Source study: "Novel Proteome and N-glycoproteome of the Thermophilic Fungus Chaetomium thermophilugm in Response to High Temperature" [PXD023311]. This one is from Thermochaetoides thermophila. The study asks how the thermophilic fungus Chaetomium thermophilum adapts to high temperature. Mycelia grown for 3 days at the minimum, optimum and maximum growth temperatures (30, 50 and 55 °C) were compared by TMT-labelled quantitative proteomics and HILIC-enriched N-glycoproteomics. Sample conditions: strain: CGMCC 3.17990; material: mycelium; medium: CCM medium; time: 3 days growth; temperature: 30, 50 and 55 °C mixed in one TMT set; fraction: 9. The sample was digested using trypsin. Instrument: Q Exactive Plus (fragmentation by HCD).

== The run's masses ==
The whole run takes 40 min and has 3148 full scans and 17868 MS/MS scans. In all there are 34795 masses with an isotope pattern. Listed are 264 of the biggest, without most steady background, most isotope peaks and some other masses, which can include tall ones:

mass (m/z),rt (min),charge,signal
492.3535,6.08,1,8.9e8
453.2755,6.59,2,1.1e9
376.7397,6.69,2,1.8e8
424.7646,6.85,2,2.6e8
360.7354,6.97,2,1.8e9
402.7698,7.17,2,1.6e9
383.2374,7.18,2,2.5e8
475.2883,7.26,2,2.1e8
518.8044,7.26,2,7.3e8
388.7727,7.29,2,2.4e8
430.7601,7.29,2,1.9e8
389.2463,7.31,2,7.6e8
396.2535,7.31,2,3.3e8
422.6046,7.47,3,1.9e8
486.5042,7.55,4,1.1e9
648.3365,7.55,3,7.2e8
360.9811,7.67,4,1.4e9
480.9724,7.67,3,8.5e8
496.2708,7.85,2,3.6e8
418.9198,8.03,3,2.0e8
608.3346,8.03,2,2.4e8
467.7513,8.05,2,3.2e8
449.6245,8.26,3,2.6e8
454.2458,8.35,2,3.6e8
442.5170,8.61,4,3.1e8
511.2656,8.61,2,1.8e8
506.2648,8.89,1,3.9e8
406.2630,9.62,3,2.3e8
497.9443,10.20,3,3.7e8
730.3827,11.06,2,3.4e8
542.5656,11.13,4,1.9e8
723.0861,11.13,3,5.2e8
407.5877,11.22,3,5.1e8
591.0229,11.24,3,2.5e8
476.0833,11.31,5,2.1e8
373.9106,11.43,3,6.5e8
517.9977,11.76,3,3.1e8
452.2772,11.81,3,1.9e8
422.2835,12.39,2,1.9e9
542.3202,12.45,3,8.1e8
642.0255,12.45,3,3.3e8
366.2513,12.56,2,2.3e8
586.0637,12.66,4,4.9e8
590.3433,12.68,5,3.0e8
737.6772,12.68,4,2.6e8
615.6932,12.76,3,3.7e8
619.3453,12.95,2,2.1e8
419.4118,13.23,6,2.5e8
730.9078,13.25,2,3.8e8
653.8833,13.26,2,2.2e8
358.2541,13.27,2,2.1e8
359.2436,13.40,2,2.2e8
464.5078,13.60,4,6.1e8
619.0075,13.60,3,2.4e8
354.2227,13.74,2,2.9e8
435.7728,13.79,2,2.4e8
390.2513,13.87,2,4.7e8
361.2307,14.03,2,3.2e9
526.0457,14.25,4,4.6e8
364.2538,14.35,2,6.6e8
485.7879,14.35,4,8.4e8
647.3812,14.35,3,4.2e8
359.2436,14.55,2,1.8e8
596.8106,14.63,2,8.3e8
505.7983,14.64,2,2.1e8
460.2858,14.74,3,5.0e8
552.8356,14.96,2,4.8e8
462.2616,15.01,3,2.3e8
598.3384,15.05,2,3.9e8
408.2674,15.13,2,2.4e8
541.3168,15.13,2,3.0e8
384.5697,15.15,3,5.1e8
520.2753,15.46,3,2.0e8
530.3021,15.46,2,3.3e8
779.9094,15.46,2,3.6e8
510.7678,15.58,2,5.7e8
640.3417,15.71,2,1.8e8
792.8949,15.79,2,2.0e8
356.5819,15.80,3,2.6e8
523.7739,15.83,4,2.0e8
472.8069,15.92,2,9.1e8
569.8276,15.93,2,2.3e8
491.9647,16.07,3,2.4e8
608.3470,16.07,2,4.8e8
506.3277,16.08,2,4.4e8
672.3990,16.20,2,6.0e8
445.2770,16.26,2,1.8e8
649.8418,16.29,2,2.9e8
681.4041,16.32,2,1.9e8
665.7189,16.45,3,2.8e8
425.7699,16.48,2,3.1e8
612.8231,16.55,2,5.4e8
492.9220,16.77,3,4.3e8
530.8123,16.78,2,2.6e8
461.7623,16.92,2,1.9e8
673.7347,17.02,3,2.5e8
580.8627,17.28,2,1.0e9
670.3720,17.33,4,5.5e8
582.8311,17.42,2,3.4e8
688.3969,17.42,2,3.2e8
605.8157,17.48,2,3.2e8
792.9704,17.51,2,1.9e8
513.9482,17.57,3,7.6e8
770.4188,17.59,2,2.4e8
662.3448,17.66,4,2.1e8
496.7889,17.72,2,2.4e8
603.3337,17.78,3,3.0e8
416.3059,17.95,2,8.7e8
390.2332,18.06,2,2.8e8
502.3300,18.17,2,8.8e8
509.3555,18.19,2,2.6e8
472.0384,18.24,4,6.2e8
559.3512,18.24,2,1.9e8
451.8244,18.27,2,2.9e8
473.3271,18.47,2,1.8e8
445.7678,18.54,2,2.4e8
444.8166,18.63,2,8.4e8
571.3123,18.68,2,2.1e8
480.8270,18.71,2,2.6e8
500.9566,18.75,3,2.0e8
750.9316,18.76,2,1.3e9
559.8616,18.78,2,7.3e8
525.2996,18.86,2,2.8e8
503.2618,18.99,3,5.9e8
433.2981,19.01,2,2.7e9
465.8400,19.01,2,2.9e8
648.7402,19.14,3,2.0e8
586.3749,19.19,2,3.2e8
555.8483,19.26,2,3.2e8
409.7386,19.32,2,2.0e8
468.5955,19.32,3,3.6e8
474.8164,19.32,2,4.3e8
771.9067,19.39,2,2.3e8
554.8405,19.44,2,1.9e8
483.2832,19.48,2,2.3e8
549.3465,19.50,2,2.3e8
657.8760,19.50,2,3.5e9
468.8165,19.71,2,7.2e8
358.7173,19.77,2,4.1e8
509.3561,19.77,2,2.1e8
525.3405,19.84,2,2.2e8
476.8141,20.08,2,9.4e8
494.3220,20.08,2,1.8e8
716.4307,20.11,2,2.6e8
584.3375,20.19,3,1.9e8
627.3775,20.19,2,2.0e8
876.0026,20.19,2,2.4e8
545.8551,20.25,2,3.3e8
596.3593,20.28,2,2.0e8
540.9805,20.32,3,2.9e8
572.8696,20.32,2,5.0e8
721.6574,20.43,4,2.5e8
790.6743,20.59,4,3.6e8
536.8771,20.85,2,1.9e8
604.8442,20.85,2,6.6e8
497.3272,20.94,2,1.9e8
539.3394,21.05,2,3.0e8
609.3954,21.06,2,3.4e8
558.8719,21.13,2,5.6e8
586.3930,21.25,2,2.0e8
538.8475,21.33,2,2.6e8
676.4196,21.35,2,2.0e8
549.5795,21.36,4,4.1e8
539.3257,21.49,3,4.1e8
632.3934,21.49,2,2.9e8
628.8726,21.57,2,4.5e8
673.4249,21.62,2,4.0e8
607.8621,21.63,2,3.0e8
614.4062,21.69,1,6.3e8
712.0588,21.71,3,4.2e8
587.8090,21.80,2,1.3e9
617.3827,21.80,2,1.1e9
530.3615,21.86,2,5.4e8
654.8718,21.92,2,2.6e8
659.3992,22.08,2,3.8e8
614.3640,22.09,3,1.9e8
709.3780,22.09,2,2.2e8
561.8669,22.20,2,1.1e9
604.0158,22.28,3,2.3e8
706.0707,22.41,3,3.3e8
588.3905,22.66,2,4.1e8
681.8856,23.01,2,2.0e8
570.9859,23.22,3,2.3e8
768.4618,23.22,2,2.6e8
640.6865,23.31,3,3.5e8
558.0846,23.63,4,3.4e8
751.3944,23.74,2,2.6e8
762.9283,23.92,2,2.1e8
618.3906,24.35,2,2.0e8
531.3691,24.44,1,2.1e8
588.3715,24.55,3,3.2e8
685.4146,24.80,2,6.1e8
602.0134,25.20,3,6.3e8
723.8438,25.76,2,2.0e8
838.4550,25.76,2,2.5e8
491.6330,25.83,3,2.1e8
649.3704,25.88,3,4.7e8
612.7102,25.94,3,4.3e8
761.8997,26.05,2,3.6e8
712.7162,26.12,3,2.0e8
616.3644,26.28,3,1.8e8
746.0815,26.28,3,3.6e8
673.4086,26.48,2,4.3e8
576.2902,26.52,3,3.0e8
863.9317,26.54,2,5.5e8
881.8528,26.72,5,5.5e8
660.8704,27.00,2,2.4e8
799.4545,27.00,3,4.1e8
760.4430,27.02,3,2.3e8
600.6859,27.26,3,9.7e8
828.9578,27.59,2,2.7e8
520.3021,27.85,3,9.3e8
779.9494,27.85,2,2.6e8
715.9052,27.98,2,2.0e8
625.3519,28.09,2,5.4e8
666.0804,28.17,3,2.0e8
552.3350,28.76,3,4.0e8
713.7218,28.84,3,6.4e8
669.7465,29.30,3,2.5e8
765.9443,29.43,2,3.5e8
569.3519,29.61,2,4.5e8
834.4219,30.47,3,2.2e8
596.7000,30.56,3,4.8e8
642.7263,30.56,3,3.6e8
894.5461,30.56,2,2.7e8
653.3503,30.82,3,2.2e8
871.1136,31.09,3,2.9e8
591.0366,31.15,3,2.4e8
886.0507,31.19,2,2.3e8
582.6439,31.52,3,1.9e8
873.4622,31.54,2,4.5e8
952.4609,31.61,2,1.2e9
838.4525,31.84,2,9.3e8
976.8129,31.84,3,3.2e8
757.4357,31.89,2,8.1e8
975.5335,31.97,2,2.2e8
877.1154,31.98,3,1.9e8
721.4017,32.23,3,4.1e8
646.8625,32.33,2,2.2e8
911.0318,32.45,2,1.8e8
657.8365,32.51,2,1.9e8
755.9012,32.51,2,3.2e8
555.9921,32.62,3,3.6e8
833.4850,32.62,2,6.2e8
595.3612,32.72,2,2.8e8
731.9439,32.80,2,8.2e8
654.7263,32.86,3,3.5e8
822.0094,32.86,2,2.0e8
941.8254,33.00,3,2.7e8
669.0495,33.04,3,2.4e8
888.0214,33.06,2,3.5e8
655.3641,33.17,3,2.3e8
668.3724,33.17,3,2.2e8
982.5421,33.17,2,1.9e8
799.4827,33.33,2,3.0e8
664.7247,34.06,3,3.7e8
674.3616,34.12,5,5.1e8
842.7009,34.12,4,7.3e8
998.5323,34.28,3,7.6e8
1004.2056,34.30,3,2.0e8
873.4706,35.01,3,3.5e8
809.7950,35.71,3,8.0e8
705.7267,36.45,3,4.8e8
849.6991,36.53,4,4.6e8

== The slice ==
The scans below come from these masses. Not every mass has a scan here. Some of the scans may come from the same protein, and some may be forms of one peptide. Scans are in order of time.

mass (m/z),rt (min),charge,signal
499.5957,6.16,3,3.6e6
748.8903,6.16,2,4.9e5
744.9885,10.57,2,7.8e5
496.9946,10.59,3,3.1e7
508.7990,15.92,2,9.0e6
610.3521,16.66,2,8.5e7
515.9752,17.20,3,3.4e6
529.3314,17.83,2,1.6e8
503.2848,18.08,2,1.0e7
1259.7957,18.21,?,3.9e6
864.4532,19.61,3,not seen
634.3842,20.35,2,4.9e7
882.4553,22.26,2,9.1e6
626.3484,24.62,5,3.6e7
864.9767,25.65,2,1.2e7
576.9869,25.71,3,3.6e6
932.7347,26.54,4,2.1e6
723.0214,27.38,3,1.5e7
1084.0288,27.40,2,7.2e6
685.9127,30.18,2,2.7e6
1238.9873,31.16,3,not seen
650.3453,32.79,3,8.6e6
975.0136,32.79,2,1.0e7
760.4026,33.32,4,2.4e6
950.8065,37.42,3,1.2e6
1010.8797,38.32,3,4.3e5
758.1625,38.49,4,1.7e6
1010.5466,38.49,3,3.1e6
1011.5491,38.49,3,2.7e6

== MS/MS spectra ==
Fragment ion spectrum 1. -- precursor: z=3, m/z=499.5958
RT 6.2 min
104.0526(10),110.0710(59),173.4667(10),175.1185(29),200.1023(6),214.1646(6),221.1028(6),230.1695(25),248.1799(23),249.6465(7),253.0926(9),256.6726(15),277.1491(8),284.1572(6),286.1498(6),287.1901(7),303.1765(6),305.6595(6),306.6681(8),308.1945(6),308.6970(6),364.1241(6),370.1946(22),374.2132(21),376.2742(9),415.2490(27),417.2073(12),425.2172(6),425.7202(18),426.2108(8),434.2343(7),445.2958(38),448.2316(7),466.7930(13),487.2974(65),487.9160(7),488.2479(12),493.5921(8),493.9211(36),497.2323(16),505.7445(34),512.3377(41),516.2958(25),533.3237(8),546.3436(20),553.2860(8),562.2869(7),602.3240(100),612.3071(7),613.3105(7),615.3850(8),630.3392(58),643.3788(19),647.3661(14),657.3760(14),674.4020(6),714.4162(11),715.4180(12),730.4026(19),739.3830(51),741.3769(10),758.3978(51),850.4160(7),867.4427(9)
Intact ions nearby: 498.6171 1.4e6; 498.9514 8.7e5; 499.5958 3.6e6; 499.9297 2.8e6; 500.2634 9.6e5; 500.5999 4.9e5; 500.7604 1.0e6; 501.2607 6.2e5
Marked peaks:
y1 +R: 175.12
y2 +Q: 303.18
y3 +A: 374.21
y4 +L: 487.30
y5 +D: 602.32
y6 +H: 739.38
y6^2: 370.19
y7 +Q: 867.44
b1 +[TMT6plex]-G: 287.19
b2 +Q: 415.25
b3 +T: 516.30
b4 +N: 630.34
b5 +Q: 758.40
b6^2 +H: 448.23
b7^2 +D: 505.74
b8^2 +L: 562.29
y2-NH3: 286.15
y7-NH3: 850.42
y7-H2O^2: 425.22
b4-NH3: 613.31
b5-NH3: 741.38
b7-NH3^2: 497.23
b8-H2O^2: 553.29
a5: 730.40
precursor-H2O^3: 493.59
precursor-NH3^3: 493.92
int. AQ: 200.10
int. HD: 253.09
immonium H: 110.07
whole tag: 230.17
Assignment: [TMT6plex]-GQTNQHDLAQR (confidence 99%)

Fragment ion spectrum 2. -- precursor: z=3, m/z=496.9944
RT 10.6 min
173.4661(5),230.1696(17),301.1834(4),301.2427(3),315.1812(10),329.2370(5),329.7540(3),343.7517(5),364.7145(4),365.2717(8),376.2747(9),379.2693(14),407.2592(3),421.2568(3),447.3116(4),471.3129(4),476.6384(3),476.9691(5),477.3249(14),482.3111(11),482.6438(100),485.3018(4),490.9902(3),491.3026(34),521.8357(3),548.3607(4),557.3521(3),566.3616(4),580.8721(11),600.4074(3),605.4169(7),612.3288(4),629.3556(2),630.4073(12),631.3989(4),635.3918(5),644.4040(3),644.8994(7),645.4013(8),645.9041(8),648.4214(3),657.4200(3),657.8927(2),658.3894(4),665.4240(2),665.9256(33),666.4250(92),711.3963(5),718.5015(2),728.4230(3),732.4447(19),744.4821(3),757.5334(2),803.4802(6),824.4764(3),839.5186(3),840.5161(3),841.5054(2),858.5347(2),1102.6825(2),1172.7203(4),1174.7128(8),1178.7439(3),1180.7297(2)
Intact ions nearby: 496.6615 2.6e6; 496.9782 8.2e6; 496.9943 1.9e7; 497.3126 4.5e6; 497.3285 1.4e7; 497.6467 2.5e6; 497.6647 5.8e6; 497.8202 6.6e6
Marked peaks:
y1 +K[TMT6plex]: 376.27
y2 +A: 447.31
y3 +T: 548.36
y4 +S: 635.39
y5 +P: 732.44
y6 +A: 803.48
y7^2 +K[TMT6plex]: 580.87
b1 +[TMT6plex]-V: 329.24
b2^2 +K[TMT6plex]: 343.75
b3 +A: 757.53
b3^2: 379.27
b5^2 +PS: 471.31
b6^2 +T: 521.84
b7^2 +A: 557.35
a1: 301.24
precursor-H2O^3: 490.99
whole tag: 230.17
Assignment: [TMT6plex]-VK[TMT6plex]APSTAK[TMT6plex] (confidence 99%)

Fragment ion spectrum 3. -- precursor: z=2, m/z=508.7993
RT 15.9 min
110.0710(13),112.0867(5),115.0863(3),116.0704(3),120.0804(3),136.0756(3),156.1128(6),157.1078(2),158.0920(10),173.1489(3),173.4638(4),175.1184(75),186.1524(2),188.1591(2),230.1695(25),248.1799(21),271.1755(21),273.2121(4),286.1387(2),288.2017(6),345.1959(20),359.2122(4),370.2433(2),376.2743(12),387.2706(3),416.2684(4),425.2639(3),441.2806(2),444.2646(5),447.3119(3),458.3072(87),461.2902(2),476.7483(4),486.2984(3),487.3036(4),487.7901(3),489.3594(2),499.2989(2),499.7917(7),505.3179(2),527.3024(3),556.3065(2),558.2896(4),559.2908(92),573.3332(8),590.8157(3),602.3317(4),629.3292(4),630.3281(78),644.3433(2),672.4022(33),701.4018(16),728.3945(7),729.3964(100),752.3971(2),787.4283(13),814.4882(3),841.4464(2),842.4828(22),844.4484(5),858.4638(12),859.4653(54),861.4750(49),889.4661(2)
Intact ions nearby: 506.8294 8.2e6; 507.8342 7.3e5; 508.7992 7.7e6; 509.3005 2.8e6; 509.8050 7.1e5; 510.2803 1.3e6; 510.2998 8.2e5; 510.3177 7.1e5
Marked peaks:
y1 +R: 175.12
y2 +I: 288.20
y3 +V: 387.27
y4 +A: 458.31
y5 +D: 573.33
y6 +V: 672.40
b1 +[TMT6plex]-D: 345.20
b2 +V: 444.26
b3 +D: 559.29
b4 +A: 630.33
b5 +V: 729.40
b6 +I: 842.48
y1-H2O: 157.11
y1-NH3: 158.09
y2-NH3: 271.18
y3-NH3: 370.24
y4-NH3: 441.28
y5-NH3: 556.31
a2: 416.27
a4: 602.33
a5: 701.40
a6: 814.49
precursor-H2O^2: 499.79
int. VDA: 286.14
immonium R-NH3: 112.09
whole tag: 230.17
Assignment: [TMT6plex]-DVDAVIR (confidence 99%)

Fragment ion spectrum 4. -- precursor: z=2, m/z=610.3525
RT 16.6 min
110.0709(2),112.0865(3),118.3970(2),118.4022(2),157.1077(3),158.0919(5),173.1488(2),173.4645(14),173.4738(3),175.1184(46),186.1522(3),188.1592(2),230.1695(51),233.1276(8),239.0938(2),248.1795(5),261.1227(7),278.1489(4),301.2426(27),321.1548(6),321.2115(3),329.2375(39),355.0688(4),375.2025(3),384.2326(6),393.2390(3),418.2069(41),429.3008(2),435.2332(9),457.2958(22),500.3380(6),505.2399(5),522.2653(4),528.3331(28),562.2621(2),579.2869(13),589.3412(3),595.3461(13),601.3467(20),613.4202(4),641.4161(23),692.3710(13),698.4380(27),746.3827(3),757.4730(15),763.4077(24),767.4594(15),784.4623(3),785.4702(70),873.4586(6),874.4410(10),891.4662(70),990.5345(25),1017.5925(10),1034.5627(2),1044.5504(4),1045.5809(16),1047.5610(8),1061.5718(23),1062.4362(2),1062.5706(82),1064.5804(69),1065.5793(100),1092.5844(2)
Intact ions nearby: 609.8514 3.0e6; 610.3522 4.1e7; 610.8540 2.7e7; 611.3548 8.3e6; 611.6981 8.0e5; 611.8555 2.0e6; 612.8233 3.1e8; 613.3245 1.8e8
Marked peaks:
y1 +R: 175.12
y3 +PY: 435.23
y4 +S: 522.27
y5 +G: 579.29
y6 +L: 692.37
y7 +A: 763.41
y8 +Q: 891.47
b1 +[TMT6plex]-V: 329.24
b2 +Q: 457.30
b3 +A: 528.33
b4 +L: 641.42
b5 +G: 698.44
b6 +S: 785.47
b8 +PY: 1045.58
y1-H2O: 157.11
y1-NH3: 158.09
y2-NH3: 321.15
y3-NH3: 418.21
y4-NH3: 505.24
y5-NH3: 562.26
y7-NH3: 746.38
y8-H2O: 873.46
y8-NH3: 874.44
b6-H2O: 767.46
a1: 301.24
a2: 429.30
a3: 500.34
a4: 613.42
a6: 757.47
a8: 1017.59
precursor-H2O^2: 601.35
int. PY-CO: 233.13
int. PY: 261.12
immonium R-NH3: 112.09
whole tag: 230.17
Assignment: [TMT6plex]-VQALGSPYR (confidence 99%)

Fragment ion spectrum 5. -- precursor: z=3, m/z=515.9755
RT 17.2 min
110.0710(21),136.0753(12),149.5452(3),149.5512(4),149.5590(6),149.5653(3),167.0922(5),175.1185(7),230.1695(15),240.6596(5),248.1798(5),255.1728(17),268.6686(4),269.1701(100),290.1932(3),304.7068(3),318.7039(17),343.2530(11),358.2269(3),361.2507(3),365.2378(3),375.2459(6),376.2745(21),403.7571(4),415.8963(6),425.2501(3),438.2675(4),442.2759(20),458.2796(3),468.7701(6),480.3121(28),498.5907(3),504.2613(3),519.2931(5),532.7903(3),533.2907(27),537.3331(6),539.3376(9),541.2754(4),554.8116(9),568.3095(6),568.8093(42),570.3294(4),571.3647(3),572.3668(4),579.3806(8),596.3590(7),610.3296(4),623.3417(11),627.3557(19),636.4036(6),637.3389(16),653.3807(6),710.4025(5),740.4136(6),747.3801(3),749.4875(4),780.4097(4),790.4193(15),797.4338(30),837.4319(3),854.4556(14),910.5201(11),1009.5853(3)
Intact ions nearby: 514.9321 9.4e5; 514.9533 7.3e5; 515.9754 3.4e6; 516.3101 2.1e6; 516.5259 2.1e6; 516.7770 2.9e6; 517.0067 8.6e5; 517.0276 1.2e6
Marked peaks:
y1 +K[TMT6plex]: 376.27
y2 +Y: 539.34
y3 +N: 653.38
y4 +S: 740.41
y5 +G: 797.43
y6 +L: 910.52
y7 +V: 1009.59
b1 +[TMT6plex]-I: 343.25
b2 +H[Carbamidomethyl]: 537.33
b2^2: 269.17
b3 +V: 636.40
b3^2: 318.70
b4 +L: 749.49
b4^2: 375.25
b5^2 +G: 403.76
y5-NH3: 780.41
b6-H2O^2: 438.27
immonium H: 110.07
immonium Y: 136.08
whole tag: 230.17
Assignment: [TMT6plex]-IH[Carbamidomethyl]VLGSNYK[TMT6plex] (confidence 90%)

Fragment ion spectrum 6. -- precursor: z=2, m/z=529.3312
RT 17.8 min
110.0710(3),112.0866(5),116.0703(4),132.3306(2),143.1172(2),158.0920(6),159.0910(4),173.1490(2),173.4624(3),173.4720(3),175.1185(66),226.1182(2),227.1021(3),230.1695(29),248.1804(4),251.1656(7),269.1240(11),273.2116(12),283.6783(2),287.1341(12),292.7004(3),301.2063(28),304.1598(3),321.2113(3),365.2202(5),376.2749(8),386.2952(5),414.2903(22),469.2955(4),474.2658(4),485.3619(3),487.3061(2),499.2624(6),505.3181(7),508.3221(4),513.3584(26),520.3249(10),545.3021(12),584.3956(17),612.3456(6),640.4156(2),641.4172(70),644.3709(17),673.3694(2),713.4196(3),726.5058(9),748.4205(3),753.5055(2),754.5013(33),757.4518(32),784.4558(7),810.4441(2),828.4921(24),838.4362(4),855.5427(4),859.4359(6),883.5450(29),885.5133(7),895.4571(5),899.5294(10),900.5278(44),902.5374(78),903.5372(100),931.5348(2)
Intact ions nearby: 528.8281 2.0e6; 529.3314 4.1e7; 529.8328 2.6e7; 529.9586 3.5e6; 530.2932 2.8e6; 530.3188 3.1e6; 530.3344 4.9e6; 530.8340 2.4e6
Marked peaks:
y1 +R: 175.12
y2 +E: 304.16
y4 +QL: 545.30
y5 +V: 644.37
y6 +I: 757.45
b1 +[TMT6plex]-A: 301.21
b2 +I: 414.29
b3 +V: 513.36
b4 +Q: 641.42
b5 +L: 754.50
b6 +E: 883.55
y1-NH3: 158.09
y2-NH3: 287.13
a1: 273.21
a2: 386.30
a3: 485.36
a5: 726.51
a6: 855.54
precursor-H2O^2: 520.32
immonium R-NH3: 112.09
whole tag: 230.17
Assignment: [TMT6plex]-AIVQLER (confidence 99%)

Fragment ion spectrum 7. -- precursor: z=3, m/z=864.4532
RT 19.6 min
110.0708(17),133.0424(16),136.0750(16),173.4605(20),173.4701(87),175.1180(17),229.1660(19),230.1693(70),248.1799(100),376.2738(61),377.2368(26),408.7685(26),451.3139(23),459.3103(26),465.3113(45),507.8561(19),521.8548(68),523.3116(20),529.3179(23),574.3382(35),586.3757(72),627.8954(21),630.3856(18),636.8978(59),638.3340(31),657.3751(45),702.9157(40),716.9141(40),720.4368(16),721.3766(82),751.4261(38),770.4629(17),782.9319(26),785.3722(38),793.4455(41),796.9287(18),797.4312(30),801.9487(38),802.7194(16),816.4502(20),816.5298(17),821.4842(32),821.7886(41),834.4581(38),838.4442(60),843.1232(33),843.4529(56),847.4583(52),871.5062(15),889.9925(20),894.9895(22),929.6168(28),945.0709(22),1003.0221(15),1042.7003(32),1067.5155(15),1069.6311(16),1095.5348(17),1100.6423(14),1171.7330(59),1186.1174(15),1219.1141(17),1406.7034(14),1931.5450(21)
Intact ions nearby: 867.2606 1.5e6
Marked peaks:
y1 +K[TMT6plex]: 376.27
y2 +M[Oxidation]: 523.31
y3 +D: 638.33
y4 +M[Oxidation]: 785.37
b4: 816.53
b4^2: 408.77
b5 +L: 929.62
b5^2: 465.31
b6 +L: 1042.70
b6^2: 521.85
b7 +E: 1171.73
b7^2: 586.38
b8^2 +T: 636.90
b9^2 +C[Carbamidomethyl]: 716.91
b10^2 +C[Carbamidomethyl]: 796.93
b11^2 +T: 847.46
y2-CH4SO: 459.31
y3-CH4SO: 574.34
y4-CH4SO: 721.38
y5-CH4SO: 834.46
y7-CH4SO: 1095.53
b8-H2O^2: 627.90
b11-H2O^2: 838.44
b12-H2O^2: 894.99
precursor-CH4SO^3: 843.12
immonium C(cam): 133.04
whole tag: 230.17
b10^2 iso1: 797.43
precursor-CH4SO^3 iso1: 843.45
Assignment: [TMT6plex]-K[TMT6plex]AGTLLETC[Carbamidomethyl]C[Carbamidomethyl]TIM[Oxidation]DM[Oxidation]K[TMT6plex] (confidence 99%)

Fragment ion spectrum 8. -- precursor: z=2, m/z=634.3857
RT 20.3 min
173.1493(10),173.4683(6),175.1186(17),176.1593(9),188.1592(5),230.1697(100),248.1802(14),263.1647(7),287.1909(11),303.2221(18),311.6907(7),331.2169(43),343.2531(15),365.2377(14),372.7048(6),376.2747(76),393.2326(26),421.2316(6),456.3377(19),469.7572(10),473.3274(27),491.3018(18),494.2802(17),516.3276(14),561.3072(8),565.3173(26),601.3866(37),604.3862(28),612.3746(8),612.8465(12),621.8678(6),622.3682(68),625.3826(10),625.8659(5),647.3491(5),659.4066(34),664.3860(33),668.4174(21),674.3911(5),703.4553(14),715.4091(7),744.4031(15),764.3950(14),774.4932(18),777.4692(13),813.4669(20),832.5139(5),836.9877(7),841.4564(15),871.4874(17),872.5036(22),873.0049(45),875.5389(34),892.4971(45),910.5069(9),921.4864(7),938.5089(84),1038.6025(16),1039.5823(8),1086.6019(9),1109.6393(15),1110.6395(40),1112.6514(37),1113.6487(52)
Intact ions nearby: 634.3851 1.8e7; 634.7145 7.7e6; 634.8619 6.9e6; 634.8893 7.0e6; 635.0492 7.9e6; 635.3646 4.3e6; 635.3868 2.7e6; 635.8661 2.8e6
Marked peaks:
y1 +K[TMT6plex]: 376.27
y2 +D: 491.30
y3 +L: 604.39
y4 +V: 703.46
y5 +A: 774.49
y6 +T: 875.54
b1 +[TMT6plex]-Y: 393.23
b2 +T: 494.28
b3 +A: 565.32
b4 +V: 664.39
b5 +L: 777.47
b6 +D: 892.50
a1: 365.24
precursor-H2O^2: 625.38
whole tag: 230.17
Assignment: [TMT6plex]-YTAVLDK[TMT6plex] (confidence 99%)
Apparently also in the isolation window: [TMT6plex]-TTELK[TMT6plex]PDWPK[TMT6plex]/3 at m/z 634.71, with y2 473.33, b3 561.31, y3 659.41, b4 674.39, y5 871.49

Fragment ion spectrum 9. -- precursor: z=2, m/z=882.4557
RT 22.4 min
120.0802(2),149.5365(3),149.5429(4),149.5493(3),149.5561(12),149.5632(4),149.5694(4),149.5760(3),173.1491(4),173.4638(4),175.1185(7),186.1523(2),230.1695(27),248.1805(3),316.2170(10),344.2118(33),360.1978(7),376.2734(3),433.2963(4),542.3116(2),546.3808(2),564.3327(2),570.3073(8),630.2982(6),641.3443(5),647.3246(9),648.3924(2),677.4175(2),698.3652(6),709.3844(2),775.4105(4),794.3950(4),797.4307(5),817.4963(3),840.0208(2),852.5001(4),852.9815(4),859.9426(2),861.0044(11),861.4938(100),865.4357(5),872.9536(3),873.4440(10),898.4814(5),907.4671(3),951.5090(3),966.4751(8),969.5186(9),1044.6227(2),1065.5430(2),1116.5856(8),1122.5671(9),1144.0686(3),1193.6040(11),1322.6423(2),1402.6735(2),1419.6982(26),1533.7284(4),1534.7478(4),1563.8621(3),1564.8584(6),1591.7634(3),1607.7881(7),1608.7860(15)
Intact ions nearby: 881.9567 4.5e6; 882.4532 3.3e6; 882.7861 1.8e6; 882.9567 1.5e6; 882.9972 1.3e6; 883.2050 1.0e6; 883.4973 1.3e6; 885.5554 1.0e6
Marked peaks:
y1 +R: 175.12
y5: 647.32
y6 +F: 794.40
y7 +A: 865.44
y8 +T: 966.48
y9 +V: 1065.54
y10 +G: 1122.57
y11 +A: 1193.60
y12 +E: 1322.64
y13 +P: 1419.70
b1 +[TMT6plex]-N: 344.21
b3 +PE: 570.31
b4 +A: 641.34
b5 +G: 698.37
b6 +V: 797.43
b7 +T: 898.48
b8 +A: 969.52
b9 +F: 1116.59
y5-NH3: 630.30
y13-NH3: 1402.67
b8-H2O: 951.51
a1: 316.22
a3: 542.31
precursor-H2O^2: 872.95
precursor-NH3^2: 873.44
immonium F: 120.08
whole tag: 230.17
Assignment: [TMT6plex]-NPEAGVTAFPNNFR via the M+1 peak (confidence 99%)

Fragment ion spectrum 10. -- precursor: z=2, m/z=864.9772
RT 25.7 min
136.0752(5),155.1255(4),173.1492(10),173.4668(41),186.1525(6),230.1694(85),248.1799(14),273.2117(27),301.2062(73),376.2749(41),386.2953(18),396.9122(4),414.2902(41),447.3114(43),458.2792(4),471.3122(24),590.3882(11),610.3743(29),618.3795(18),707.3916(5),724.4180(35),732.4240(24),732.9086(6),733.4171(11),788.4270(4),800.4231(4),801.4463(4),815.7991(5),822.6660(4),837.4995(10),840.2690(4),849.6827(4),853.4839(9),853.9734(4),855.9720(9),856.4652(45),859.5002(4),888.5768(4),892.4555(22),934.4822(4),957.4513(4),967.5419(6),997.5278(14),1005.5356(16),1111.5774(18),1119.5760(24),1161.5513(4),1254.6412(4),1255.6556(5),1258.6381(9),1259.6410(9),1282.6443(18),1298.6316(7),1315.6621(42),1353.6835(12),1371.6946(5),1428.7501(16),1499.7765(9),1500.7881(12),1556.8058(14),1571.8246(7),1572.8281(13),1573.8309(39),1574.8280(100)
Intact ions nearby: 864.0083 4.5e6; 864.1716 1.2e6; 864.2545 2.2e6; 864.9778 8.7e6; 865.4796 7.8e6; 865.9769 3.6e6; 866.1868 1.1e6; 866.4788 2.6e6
Marked peaks:
y1 +K[TMT6plex]: 376.27
y2 +A: 447.31
y3 +Y: 610.37
y4 +N: 724.42
y5 +L: 837.50
y6 +C[Carbamidomethyl]: 997.53
y7 +N: 1111.58
y8 +F: 1258.64
y9 +G: 1315.66
y10 +I: 1428.75
b1 +[TMT6plex]-A: 301.21
b2 +I: 414.29
b3 +G: 471.31
b4 +F: 618.38
b5 +N: 732.42
b6 +C[Carbamidomethyl]: 892.46
b7 +L: 1005.54
b8 +N: 1119.58
b9 +Y: 1282.64
b10 +A: 1353.68
y4-NH3: 707.39
y9-NH3: 1298.63
a1: 273.21
a2: 386.30
a4: 590.39
a9: 1254.64
precursor-H2O^2: 855.97
precursor-NH3^2: 856.47
immonium Y: 136.08
whole tag: 230.17
y8 iso1: 1259.64
Assignment: [TMT6plex]-AIGFNC[Carbamidomethyl]LNYAK[TMT6plex] (confidence 99%)

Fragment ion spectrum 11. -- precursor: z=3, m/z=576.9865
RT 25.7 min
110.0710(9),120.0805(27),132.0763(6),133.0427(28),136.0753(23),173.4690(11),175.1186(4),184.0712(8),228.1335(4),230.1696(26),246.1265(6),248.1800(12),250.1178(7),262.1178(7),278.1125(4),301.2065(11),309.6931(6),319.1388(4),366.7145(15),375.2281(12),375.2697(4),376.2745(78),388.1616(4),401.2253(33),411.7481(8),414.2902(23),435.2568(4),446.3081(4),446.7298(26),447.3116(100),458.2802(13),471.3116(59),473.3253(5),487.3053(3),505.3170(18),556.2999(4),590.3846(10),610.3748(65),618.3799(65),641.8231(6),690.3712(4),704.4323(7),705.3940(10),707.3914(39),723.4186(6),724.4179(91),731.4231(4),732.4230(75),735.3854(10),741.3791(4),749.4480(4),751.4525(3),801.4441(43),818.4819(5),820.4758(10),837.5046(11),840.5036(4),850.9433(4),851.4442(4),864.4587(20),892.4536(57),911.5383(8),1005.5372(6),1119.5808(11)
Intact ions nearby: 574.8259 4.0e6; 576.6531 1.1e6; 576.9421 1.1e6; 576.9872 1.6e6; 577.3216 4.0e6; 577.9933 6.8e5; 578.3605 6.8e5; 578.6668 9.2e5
The same neutral mass as scan 10, at another charge and at about the same time. Recurring here: that scan's b6, b7, b8, y1, y2, y3, y4 and y5.
Marked peaks:
y1 +K[TMT6plex]: 376.27
y2 +A: 447.31
y3 +Y: 610.37
y4 +N: 724.42
y5 +L: 837.50
b1 +[TMT6plex]-A: 301.21
b2 +I: 414.29
b3 +G: 471.31
b4 +F: 618.38
b5 +N: 732.42
b6 +C[Carbamidomethyl]: 892.45
b7 +L: 1005.54
b8 +N: 1119.58
y4-NH3: 707.39
y5-NH3: 820.48
a4: 590.38
a5: 704.43
a6: 864.46
int. LN: 228.13
int. NY-CO: 250.12
int. FN: 262.12
int. NY: 278.11
int. GFN: 319.14
int. NC[Carbamidomethyl]L: 388.16
immonium F: 120.08
immonium C(cam): 133.04
immonium Y: 136.08
whole tag: 230.17
Assignment: [TMT6plex]-AIGFNC[Carbamidomethyl]LNYAK[TMT6plex] (confidence 99%)

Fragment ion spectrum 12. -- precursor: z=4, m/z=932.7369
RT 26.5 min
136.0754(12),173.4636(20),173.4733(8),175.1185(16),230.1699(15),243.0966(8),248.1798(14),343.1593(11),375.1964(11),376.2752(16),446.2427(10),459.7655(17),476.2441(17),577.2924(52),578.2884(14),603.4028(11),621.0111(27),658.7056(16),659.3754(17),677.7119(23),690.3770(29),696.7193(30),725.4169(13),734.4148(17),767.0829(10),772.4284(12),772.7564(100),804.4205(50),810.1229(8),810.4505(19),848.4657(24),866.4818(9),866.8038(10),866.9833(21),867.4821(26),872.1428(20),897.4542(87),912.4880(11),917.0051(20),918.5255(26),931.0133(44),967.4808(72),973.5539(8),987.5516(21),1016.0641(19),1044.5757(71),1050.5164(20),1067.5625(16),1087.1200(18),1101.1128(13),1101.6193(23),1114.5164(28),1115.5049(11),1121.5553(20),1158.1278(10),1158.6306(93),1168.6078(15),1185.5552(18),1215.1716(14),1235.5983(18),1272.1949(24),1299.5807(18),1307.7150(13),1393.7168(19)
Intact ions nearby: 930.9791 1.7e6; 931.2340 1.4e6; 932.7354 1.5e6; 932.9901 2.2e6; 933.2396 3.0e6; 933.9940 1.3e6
Marked peaks:
y1 +R: 175.12
y3 +AE: 375.20
y4 +T: 476.24
y5 +T: 577.29
y6 +I: 690.38
y7 +N: 804.42
y8 +Y: 967.48
y9 +M[Oxidation]: 1114.52
y10 +A: 1185.56
b2 +[TMT6plex]-TD: 446.24
b4 +K[TMT6plex]D: 918.53
b4^2: 459.77
b11^2: 866.98
b12^2 +Q: 931.01
b12^3: 621.01
b13^2 +L: 987.55
b13^3: 658.71
b14^2 +G: 1016.06
b14^3: 677.71
b15^2 +G: 1044.58
b15^3: 696.72
b16^2 +I: 1101.11
b16^3: 734.41
b17^2 +D: 1158.63
b17^3: 772.76
b18^2 +L: 1215.17
b18^3: 810.45
b19^2 +N: 1272.19
b19^3: 848.47
b20^2 +A: 1307.72
b20^3: 872.14
y9-CH4SO: 1050.52
y10-CH4SO: 1121.56
y11-CH4SO: 1235.60
int. DLN: 343.16
immonium Y: 136.08
whole tag: 230.17
b11^2 iso1: 867.48
b16^2 iso1: 1101.62
Assignment: [TMT6plex]-TDK[TMT6plex]DGRPVYIEQLGGIDLNAM[Oxidation]YNITTAER (confidence 99%)

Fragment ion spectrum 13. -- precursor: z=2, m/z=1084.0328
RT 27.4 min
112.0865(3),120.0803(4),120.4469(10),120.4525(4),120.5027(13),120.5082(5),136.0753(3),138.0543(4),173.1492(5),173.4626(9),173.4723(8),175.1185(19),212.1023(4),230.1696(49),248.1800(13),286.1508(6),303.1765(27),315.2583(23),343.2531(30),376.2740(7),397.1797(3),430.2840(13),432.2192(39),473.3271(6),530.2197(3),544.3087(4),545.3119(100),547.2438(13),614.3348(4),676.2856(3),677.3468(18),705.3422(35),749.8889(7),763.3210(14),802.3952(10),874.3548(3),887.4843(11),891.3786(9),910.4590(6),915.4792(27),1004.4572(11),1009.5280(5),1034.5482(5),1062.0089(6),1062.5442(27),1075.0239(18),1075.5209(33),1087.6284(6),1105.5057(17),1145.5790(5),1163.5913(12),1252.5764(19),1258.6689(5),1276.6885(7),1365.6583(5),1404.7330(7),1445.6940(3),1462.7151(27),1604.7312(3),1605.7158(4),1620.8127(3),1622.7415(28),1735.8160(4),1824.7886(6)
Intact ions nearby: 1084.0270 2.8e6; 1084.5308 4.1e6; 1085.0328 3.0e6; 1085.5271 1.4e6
Marked peaks:
y1 +R: 175.12
y2 +Q: 303.18
y3 +E: 432.22
y4 +D: 547.24
y5 +E: 676.29
y6 +S: 763.32
y7 +Q: 891.38
y8 +L: 1004.46
y9 +T: 1105.51
y10 +F: 1252.58
y11 +I: 1365.66
y12 +P: 1462.72
y13 +C[Carbamidomethyl]: 1622.74
y15 +SD: 1824.79
b1 +[TMT6plex]-L: 343.25
b2 +S: 430.28
b3 +D: 545.31
b4 +C[Carbamidomethyl]: 705.34
b5 +P: 802.40
b6 +I: 915.48
b7 +F: 1062.54
b8 +T: 1163.59
b9 +L: 1276.69
b10 +Q: 1404.73
b12 +SE: 1620.81
b13 +D: 1735.82
y2-NH3: 286.15
y4-NH3: 530.22
y7-NH3: 874.35
y12-NH3: 1445.69
y13-H2O: 1604.73
y13-NH3: 1605.72
b8-H2O: 1145.58
b9-H2O: 1258.67
a1: 315.26
a4: 677.35
a6: 887.48
a7: 1034.55
precursor-H2O^2: 1075.02
precursor-NH3^2: 1075.52
immonium R-NH3: 112.09
immonium F: 120.08
whole tag: 230.17
Assignment: [TMT6plex]-LSDC[Carbamidomethyl]PIFTLQSEDEQR (confidence 99%)

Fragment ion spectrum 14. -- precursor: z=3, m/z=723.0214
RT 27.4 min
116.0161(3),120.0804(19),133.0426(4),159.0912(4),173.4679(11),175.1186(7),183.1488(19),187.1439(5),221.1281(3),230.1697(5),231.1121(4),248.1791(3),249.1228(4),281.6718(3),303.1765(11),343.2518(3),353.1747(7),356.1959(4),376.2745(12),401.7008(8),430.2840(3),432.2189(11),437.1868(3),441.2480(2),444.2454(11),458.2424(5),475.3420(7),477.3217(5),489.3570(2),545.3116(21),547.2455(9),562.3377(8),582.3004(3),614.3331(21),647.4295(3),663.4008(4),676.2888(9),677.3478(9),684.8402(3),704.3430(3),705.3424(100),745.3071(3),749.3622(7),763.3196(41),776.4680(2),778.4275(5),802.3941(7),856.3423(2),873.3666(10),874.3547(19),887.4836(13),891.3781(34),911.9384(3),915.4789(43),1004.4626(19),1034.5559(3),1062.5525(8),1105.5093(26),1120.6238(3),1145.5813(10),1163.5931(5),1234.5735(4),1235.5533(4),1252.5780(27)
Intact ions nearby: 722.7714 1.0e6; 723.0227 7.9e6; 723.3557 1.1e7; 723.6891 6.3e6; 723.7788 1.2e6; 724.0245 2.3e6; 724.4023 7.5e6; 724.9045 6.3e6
Same neutral mass as scan 13, at another charge and at about the same time. Shared peaks include that scan's y3, y4, y5, y6, y7, y8, y9 and y10.
Marked peaks:
y1 +R: 175.12
y2 +Q: 303.18
y3 +E: 432.22
y4 +D: 547.25
y5 +E: 676.29
y6 +S: 763.32
y7 +Q: 891.38
y8 +L: 1004.46
y9 +T: 1105.51
y10 +F: 1252.58
b1 +[TMT6plex]-L: 343.25
b2 +S: 430.28
b3 +D: 545.31
b4 +C[Carbamidomethyl]: 705.34
b5 +P: 802.39
b6 +I: 915.48
b7 +F: 1062.55
b8 +T: 1163.59
y6-H2O: 745.31
y7-H2O: 873.37
y7-NH3: 874.35
y7-H2O^2: 437.19
y10-H2O: 1234.57
y10-NH3: 1235.55
b8-H2O: 1145.58
a4: 677.35
a6: 887.48
a7: 1034.56
int. FT-CO: 221.13
int. FT-H2O: 231.11
int. FT: 249.12
immonium F: 120.08
immonium C(cam): 133.04
whole tag: 230.17
Assignment: [TMT6plex]-LSDC[Carbamidomethyl]PIFTLQSEDEQR (confidence 99%)

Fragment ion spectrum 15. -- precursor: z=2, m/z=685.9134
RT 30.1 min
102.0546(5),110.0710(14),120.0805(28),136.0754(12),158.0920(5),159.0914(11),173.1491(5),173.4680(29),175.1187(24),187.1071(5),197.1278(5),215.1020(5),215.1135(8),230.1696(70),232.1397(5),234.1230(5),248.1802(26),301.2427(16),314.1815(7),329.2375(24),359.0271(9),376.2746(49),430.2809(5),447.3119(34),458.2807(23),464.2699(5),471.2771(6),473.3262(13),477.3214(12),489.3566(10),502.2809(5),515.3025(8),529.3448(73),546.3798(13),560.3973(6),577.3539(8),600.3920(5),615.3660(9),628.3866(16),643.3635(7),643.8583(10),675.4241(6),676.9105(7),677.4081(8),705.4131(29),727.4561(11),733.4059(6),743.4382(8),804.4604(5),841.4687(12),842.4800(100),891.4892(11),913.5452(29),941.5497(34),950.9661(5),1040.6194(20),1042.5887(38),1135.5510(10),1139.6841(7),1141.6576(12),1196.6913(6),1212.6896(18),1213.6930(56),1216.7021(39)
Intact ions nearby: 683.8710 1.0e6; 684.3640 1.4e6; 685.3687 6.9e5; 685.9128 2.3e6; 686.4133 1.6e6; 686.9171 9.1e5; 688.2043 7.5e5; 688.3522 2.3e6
Marked peaks:
y1 +R: 175.12
y2 +G: 232.14
y4 +VV: 430.28
y5 +V: 529.34
y7 +VD: 743.44
y9 +GL: 913.55
y10 +E: 1042.59
b1 +[TMT6plex]-V: 329.24
b2 +E: 458.28
b3 +G: 515.30
b4 +L: 628.39
b5 +V: 727.46
b6 +D: 842.48
b7 +V: 941.55
b8 +V: 1040.62
b9 +V: 1139.68
y1-NH3: 158.09
y2-NH3: 215.11
y3-NH3: 314.18
a1: 301.24
a4: 600.39
precursor-H2O^2: 676.91
int. VD-CO: 187.11
int. VD: 215.10
immonium E: 102.05
whole tag: 230.17
precursor-H2O^2 iso1: 677.41
Assignment: [TMT6plex]-VEGLVDVVVGR (confidence 99%)

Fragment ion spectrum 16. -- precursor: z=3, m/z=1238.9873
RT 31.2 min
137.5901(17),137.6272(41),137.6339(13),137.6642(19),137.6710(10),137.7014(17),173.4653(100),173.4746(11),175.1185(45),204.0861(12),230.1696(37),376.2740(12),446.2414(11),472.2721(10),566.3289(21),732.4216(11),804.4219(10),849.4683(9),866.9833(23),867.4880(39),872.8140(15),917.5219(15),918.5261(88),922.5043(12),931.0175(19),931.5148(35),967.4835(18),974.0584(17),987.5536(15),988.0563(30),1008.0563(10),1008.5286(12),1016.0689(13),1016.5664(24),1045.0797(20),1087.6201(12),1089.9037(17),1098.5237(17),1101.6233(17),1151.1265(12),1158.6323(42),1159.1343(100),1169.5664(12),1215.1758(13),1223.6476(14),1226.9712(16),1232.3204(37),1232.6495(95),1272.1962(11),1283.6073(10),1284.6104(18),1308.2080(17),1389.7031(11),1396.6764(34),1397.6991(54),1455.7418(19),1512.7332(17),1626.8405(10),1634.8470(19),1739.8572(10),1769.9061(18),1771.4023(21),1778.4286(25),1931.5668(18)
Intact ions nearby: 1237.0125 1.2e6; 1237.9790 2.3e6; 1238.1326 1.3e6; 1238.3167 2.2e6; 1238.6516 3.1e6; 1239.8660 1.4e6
Marked peaks:
y1 +R: 175.12
y7: 804.42
y8 +Y: 967.48
y9 +M: 1098.52
y10 +A: 1169.57
y11 +N: 1283.61
y12 +L: 1396.68
y25^2: 1397.70
b2 +[TMT6plex]-TD: 446.24
b4 +K[TMT6plex]D: 918.53
b6^2 +GR: 566.33
b11^2: 866.98
b12^2 +Q: 931.02
b13^2 +L: 987.55
b14^2 +G: 1016.07
b17^2 +GID: 1158.63
b18^2 +L: 1215.18
b19^2 +N: 1272.20
b12-NH3^2: 922.50
precursor-NH3^3: 1232.32
whole tag: 230.17
b11^2 iso1: 867.49
b12^2 iso1: 931.51
b13^2 iso1: 988.06
b14^2 iso1: 1016.57
b17^2 iso1: 1159.13
precursor-NH3^3 iso1: 1232.65
y11 iso1: 1284.61
Assignment: [TMT6plex]-TDK[TMT6plex]DGRPVYIEQLGGIDLNAMYNITTAER via the M+3 peak (confidence 99%)

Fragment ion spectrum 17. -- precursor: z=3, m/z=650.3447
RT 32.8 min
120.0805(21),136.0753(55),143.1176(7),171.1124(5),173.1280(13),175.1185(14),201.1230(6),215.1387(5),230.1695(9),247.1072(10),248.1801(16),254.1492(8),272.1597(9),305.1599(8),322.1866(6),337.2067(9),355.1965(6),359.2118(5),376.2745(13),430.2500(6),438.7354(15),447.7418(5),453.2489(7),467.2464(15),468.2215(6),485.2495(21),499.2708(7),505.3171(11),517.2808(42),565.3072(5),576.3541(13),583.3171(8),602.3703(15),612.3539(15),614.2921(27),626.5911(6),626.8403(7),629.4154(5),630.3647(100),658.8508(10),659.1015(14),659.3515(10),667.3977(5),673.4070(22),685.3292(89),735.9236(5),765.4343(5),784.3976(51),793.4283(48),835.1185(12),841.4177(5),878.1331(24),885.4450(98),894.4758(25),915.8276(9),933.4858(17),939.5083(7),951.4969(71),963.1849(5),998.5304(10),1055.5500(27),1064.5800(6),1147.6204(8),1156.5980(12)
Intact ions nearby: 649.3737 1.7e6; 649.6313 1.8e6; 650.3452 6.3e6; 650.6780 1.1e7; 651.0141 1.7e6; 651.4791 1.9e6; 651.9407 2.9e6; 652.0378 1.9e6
Marked peaks:
y1 +R: 175.12
y2 +F: 322.19
y3 +Y: 485.25
y4 +E: 614.29
y5 +A: 685.33
y6 +V: 784.40
y7 +T: 885.45
y8 +I: 998.53
y9 +G: 1055.55
y10 +T: 1156.60
b1 +[TMT6plex]-E: 359.21
b2 +A: 430.25
b3 +S: 517.28
b4 +I: 630.36
b5 +Y: 793.43
b6 +T: 894.48
b7 +G: 951.50
b8 +I: 1064.58
y2-NH3: 305.16
y3-NH3: 468.22
b3-H2O: 499.27
b4-H2O: 612.35
b7-H2O: 933.49
b9-H2O: 1147.62
a4: 602.37
a5: 765.43
int. GI-CO: 143.12
int. GI: 171.11
int. SI-CO: 173.13
int. SI: 201.12
int. IT: 215.14
int. ASI-H2O: 254.15
int. ASI: 272.16
immonium F: 120.08
immonium Y: 136.08
whole tag: 230.17
Assignment: [TMT6plex]-EASIYTGITVAEYFR (confidence 99%)

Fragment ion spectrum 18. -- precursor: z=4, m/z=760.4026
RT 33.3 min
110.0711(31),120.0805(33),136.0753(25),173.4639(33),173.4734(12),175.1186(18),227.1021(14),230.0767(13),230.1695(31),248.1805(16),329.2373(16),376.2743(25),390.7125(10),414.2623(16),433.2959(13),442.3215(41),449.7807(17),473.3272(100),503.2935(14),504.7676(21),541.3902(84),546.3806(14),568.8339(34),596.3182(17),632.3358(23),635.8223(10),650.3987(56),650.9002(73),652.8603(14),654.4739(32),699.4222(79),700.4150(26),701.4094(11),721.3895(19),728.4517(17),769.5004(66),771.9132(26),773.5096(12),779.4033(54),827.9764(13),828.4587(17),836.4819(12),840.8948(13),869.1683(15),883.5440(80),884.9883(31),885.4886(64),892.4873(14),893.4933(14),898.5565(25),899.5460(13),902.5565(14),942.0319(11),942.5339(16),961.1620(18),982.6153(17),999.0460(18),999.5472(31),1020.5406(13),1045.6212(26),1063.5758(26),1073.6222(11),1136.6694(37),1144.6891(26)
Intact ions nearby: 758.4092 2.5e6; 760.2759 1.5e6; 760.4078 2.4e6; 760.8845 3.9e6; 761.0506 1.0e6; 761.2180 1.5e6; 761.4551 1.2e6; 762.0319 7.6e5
Marked peaks: no ion series assigned
Assignment: unknown

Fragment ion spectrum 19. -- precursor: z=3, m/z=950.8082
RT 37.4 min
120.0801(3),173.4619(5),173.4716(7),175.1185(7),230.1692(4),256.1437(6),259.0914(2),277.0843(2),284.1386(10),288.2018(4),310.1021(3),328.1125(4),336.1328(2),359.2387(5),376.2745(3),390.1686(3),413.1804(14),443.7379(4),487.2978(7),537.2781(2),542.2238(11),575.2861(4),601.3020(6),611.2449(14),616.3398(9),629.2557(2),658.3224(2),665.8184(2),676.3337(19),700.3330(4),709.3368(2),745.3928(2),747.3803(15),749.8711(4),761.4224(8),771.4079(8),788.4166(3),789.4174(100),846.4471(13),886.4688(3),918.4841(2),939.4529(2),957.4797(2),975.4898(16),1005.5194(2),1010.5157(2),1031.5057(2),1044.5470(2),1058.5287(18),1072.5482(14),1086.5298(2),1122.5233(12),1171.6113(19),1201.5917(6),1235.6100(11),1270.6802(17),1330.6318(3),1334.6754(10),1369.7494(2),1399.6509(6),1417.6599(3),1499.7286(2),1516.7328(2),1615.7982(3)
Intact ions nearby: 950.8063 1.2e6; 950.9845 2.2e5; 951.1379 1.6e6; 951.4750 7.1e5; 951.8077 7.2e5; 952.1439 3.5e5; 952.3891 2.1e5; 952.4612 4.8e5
Marked peaks:
y1 +R: 175.12
y2 +L: 288.20
y3 +A: 359.24
y4 +Q: 487.30
y5 +E: 616.34
y6 +M: 747.38
y7 +V: 846.45
y8 +E: 975.49
y9 +M[Oxidation]: 1122.52
y10 +I: 1235.61
y11 +V: 1334.68
y17^2: 1031.51
b3 +[TMT6plex]-ESE: 575.29
b4 +T: 676.33
b5 +L: 789.42
b6 +P: 886.47
b7 +W: 1072.55
b8 +E: 1201.59
b9 +E: 1330.63
b10 +S: 1417.66
b11 +V: 1516.73
b12 +V: 1615.80
y8-H2O: 957.48
y9-CH4SO: 1058.53
y10-CH4SO: 1171.61
y11-CH4SO: 1270.68
y12-CH4SO: 1369.75
b4-H2O: 658.32
b5-H2O: 771.41
b10-H2O: 1399.65
a5: 761.42
a7: 1044.55
int. PW-CO: 256.14
int. EE: 259.09
int. M[Oxidation]E: 277.08
int. PW: 284.14
int. IM[Oxidation]E: 390.17
int. PWE: 413.18
int. PWEE: 542.22
int. PWEES: 629.26
whole tag: 230.17
Assignment: [TMT6plex]-ESETLPWEESVVIM[Oxidation]EVMEQALR (confidence 99%)

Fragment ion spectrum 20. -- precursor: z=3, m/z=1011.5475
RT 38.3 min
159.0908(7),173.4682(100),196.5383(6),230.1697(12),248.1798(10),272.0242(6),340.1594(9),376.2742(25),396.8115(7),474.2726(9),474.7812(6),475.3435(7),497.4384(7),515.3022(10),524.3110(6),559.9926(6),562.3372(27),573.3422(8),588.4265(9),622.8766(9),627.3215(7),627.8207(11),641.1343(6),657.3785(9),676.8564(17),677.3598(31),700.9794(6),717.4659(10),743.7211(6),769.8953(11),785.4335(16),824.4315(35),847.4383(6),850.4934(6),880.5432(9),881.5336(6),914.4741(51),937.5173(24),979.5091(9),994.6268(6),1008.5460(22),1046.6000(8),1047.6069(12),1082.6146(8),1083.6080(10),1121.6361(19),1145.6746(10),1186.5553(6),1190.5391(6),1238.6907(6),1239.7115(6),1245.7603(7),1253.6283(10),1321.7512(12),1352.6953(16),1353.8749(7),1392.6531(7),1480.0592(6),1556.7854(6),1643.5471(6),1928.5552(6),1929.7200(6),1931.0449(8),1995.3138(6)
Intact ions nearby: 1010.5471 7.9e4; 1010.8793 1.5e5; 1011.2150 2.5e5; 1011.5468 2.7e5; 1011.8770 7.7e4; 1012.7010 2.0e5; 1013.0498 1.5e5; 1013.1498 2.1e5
Marked peaks:
y1 +K[TMT6plex]: 376.27
y2 +V: 475.34
y3 +L: 588.43
y4 +E: 717.47
y5 +Y: 880.54
y7 +AM: 1082.61
y9 +GV: 1238.69
b6: 850.49
b8 +PV: 1046.60
b9 +V: 1145.67
y10-H2O: 1321.75
whole tag: 230.17
b8 iso1: 1047.61
Assignment: [TMT6plex]-IYSISGPVVVAEDMTGVAMYELVK[TMT6plex] via the M+3 peak (confidence 90%)

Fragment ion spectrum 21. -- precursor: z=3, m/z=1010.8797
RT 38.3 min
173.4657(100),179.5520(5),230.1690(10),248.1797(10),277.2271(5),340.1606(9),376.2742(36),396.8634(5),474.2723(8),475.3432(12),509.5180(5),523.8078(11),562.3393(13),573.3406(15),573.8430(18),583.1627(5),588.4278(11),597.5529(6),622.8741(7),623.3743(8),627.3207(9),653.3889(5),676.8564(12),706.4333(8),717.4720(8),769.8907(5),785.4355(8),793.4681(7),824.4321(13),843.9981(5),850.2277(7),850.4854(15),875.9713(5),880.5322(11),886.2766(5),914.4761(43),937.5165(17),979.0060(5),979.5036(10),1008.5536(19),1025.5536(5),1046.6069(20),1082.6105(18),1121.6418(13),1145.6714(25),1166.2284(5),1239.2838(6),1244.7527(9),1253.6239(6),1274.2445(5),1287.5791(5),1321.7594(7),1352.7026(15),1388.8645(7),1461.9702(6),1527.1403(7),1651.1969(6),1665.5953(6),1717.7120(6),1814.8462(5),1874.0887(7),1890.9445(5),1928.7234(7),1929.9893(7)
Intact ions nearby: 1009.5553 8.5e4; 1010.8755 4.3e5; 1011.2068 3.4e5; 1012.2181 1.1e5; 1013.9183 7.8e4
Marked peaks:
y1 +K[TMT6plex]: 376.27
y2 +V: 475.34
y3 +L: 588.43
y4 +E: 717.47
y5 +Y: 880.53
y7 +AM: 1082.61
b4: 706.43
b5 +S: 793.47
b6 +G: 850.49
b8 +PV: 1046.61
b9 +V: 1145.67
b10 +V: 1244.75
whole tag: 230.17
Assignment: [TMT6plex]-IYSISGPVVVAEDMTGVAMYELVK[TMT6plex] via the M+1 peak (confidence 99%)

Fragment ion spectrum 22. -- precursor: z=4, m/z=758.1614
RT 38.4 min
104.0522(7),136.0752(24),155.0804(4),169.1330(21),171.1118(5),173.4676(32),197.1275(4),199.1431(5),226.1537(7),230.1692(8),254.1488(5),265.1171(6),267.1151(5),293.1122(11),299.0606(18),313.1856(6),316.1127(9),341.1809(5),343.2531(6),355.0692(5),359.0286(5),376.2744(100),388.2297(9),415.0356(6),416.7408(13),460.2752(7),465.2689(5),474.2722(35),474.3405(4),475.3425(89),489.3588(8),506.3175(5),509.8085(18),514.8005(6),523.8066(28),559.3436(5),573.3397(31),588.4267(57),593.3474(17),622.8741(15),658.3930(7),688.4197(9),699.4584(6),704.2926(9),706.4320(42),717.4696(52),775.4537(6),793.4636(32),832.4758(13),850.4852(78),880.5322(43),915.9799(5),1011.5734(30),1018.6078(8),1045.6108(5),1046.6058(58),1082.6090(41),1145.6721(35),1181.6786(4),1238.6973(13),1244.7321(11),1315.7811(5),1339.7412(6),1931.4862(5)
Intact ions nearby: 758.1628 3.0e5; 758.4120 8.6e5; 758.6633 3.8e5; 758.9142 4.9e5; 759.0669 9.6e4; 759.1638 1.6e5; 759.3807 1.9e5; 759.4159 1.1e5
Marked peaks:
y1 +K[TMT6plex]: 376.27
y2 +V: 475.34
y3 +L: 588.43
y4 +E: 717.47
y5 +Y: 880.53
y6 +M: 1011.57
y7 +A: 1082.61
y8 +V: 1181.68
y9 +G: 1238.70
y10 +T: 1339.74
b1 +[TMT6plex]-I: 343.25
b2 +Y: 506.32
b3 +S: 593.35
b4 +I: 706.43
b5 +S: 793.46
b6 +G: 850.49
b8 +PV: 1046.61
b9 +V: 1145.67
b10 +V: 1244.73
b11 +A: 1315.78
y4-H2O: 699.46
b4-H2O: 688.42
b5-H2O: 775.45
b6-H2O: 832.48
a8: 1018.61
int. GP: 155.08
int. PV-CO: 169.13
int. VA: 171.11
int. PV: 197.13
int. VV: 199.14
int. GPV: 254.15
int. YE-CO: 265.12
int. YE: 293.11
int. AED: 316.11
int. SGPV: 341.18
immonium M: 104.05
immonium Y: 136.08
whole tag: 230.17
Assignment: [TMT6plex]-IYSISGPVVVAEDMTGVAMYELVK[TMT6plex] (confidence 99%)

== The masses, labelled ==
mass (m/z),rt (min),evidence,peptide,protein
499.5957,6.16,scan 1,[TMT6plex]-GQTNQHDLAQR,DUF1996 domain-containing protein (G0SG66)
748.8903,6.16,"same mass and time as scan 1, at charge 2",[TMT6plex]-GQTNQHDLAQR,DUF1996 domain-containing protein (G0SG66)
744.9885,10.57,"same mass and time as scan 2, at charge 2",[TMT6plex]-VK[TMT6plex]APSTAK[TMT6plex],"D-xylose 1-dehydrogenase (NADP(+), D-xylono-1,5-lactone-forming) (G0S017)"
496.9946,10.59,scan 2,[TMT6plex]-VK[TMT6plex]APSTAK[TMT6plex],"D-xylose 1-dehydrogenase (NADP(+), D-xylono-1,5-lactone-forming) (G0S017)"
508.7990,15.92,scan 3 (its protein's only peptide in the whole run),[TMT6plex]-DVDAVIR,Putative dihydroorotate protein (G0S7X5) (rests on one peptide)
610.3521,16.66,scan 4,[TMT6plex]-VQALGSPYR,V-type proton ATPase catalytic subunit A (G0S792)
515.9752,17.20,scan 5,[TMT6plex]-IH[Carbamidomethyl]VLGSNYK[TMT6plex],CRAL-TRIO domain-containing protein (G0S286)
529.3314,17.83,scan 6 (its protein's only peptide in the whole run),[TMT6plex]-AIVQLER,NUP192 (rests on one peptide)
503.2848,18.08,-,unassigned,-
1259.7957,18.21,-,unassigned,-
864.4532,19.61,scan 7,[TMT6plex]-K[TMT6plex]AGTLLETC[Carbamidomethyl]C[Carbamidomethyl]TIM[Oxidation]DM[Oxidation]K[TMT6plex],CRAL-TRIO domain-containing protein (G0S286)
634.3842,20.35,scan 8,[TMT6plex]-YTAVLDK[TMT6plex],V-type proton ATPase catalytic subunit A (G0S792)
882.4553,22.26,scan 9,[TMT6plex]-NPEAGVTAFPNNFR via the M+1 peak,DUF1996 domain-containing protein (G0SG66)
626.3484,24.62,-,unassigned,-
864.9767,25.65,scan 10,[TMT6plex]-AIGFNC[Carbamidomethyl]LNYAK[TMT6plex],DUF1996 domain-containing protein (G0SG66)
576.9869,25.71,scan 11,[TMT6plex]-AIGFNC[Carbamidomethyl]LNYAK[TMT6plex],DUF1996 domain-containing protein (G0SG66)
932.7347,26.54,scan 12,[TMT6plex]-TDK[TMT6plex]DGRPVYIEQLGGIDLNAM[Oxidation]YNITTAER,CRAL-TRIO domain-containing protein (G0S286)
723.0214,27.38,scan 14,[TMT6plex]-LSDC[Carbamidomethyl]PIFTLQSEDEQR,DUF1996 domain-containing protein (G0SG66)
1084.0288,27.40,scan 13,[TMT6plex]-LSDC[Carbamidomethyl]PIFTLQSEDEQR,DUF1996 domain-containing protein (G0SG66)
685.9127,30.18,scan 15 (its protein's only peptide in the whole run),[TMT6plex]-VEGLVDVVVGR,CCZ1/INTU/HSP4 first Longin domain-containing protein (G0SD94) (rests on one peptide)
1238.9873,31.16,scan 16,[TMT6plex]-TDK[TMT6plex]DGRPVYIEQLGGIDLNAMYNITTAER via the M+3 peak,CRAL-TRIO domain-containing protein (G0S286)
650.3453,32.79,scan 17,[TMT6plex]-EASIYTGITVAEYFR,V-type proton ATPase catalytic subunit A (G0S792)
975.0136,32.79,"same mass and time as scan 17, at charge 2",[TMT6plex]-EASIYTGITVAEYFR,V-type proton ATPase catalytic subunit A (G0S792)
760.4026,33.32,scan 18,unassigned,-
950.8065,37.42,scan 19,[TMT6plex]-ESETLPWEESVVIM[Oxidation]EVMEQALR,"D-xylose 1-dehydrogenase (NADP(+), D-xylono-1,5-lactone-forming) (G0S017)"
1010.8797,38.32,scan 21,[TMT6plex]-IYSISGPVVVAEDMTGVAMYELVK[TMT6plex] via the M+1 peak,V-type proton ATPase catalytic subunit A (G0S792)
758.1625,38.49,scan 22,[TMT6plex]-IYSISGPVVVAEDMTGVAMYELVK[TMT6plex],V-type proton ATPase catalytic subunit A (G0S792)
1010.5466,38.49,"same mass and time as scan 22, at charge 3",[TMT6plex]-IYSISGPVVVAEDMTGVAMYELVK[TMT6plex],V-type proton ATPase catalytic subunit A (G0S792)
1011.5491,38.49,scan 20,[TMT6plex]-IYSISGPVVVAEDMTGVAMYELVK[TMT6plex] via the M+3 peak,V-type proton ATPase catalytic subunit A (G0S792)

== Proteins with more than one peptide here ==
- Scans 1, 9, 10, 11, 13 and 14: 4 peptides of DUF1996 domain-containing protein (CTHT_0065220, G0SG66, Chaetomium thermophilum). These scans cover residues 116-129, 161-182 and 310-325 of its 705 residues.
- Scans 2 and 19: 2 peptides of D-xylose 1-dehydrogenase (NADP(+), D-xylono-1,5-lactone-forming) (CTHT_0008410, G0S017, Chaetomium thermophilum). These scans cover residues 60-67 and 344-365 of its 391 residues.
- Scans 4, 8, 17, 20, 21 and 22: 4 peptides of V-type proton ATPase catalytic subunit A (CTHT_0027860, G0S792, Chaetomium thermophilum). These scans cover residues 220-243, 522-536, 590-598 and 655-661 of its 809 residues.
- Scans 5, 7, 12 and 16: 3 peptides of CRAL-TRIO domain-containing protein (CTHT_0016350, G0S286, Chaetomium thermophilum). These scans cover residues 120-148, 171-186 and 246-254 of its 341 residues.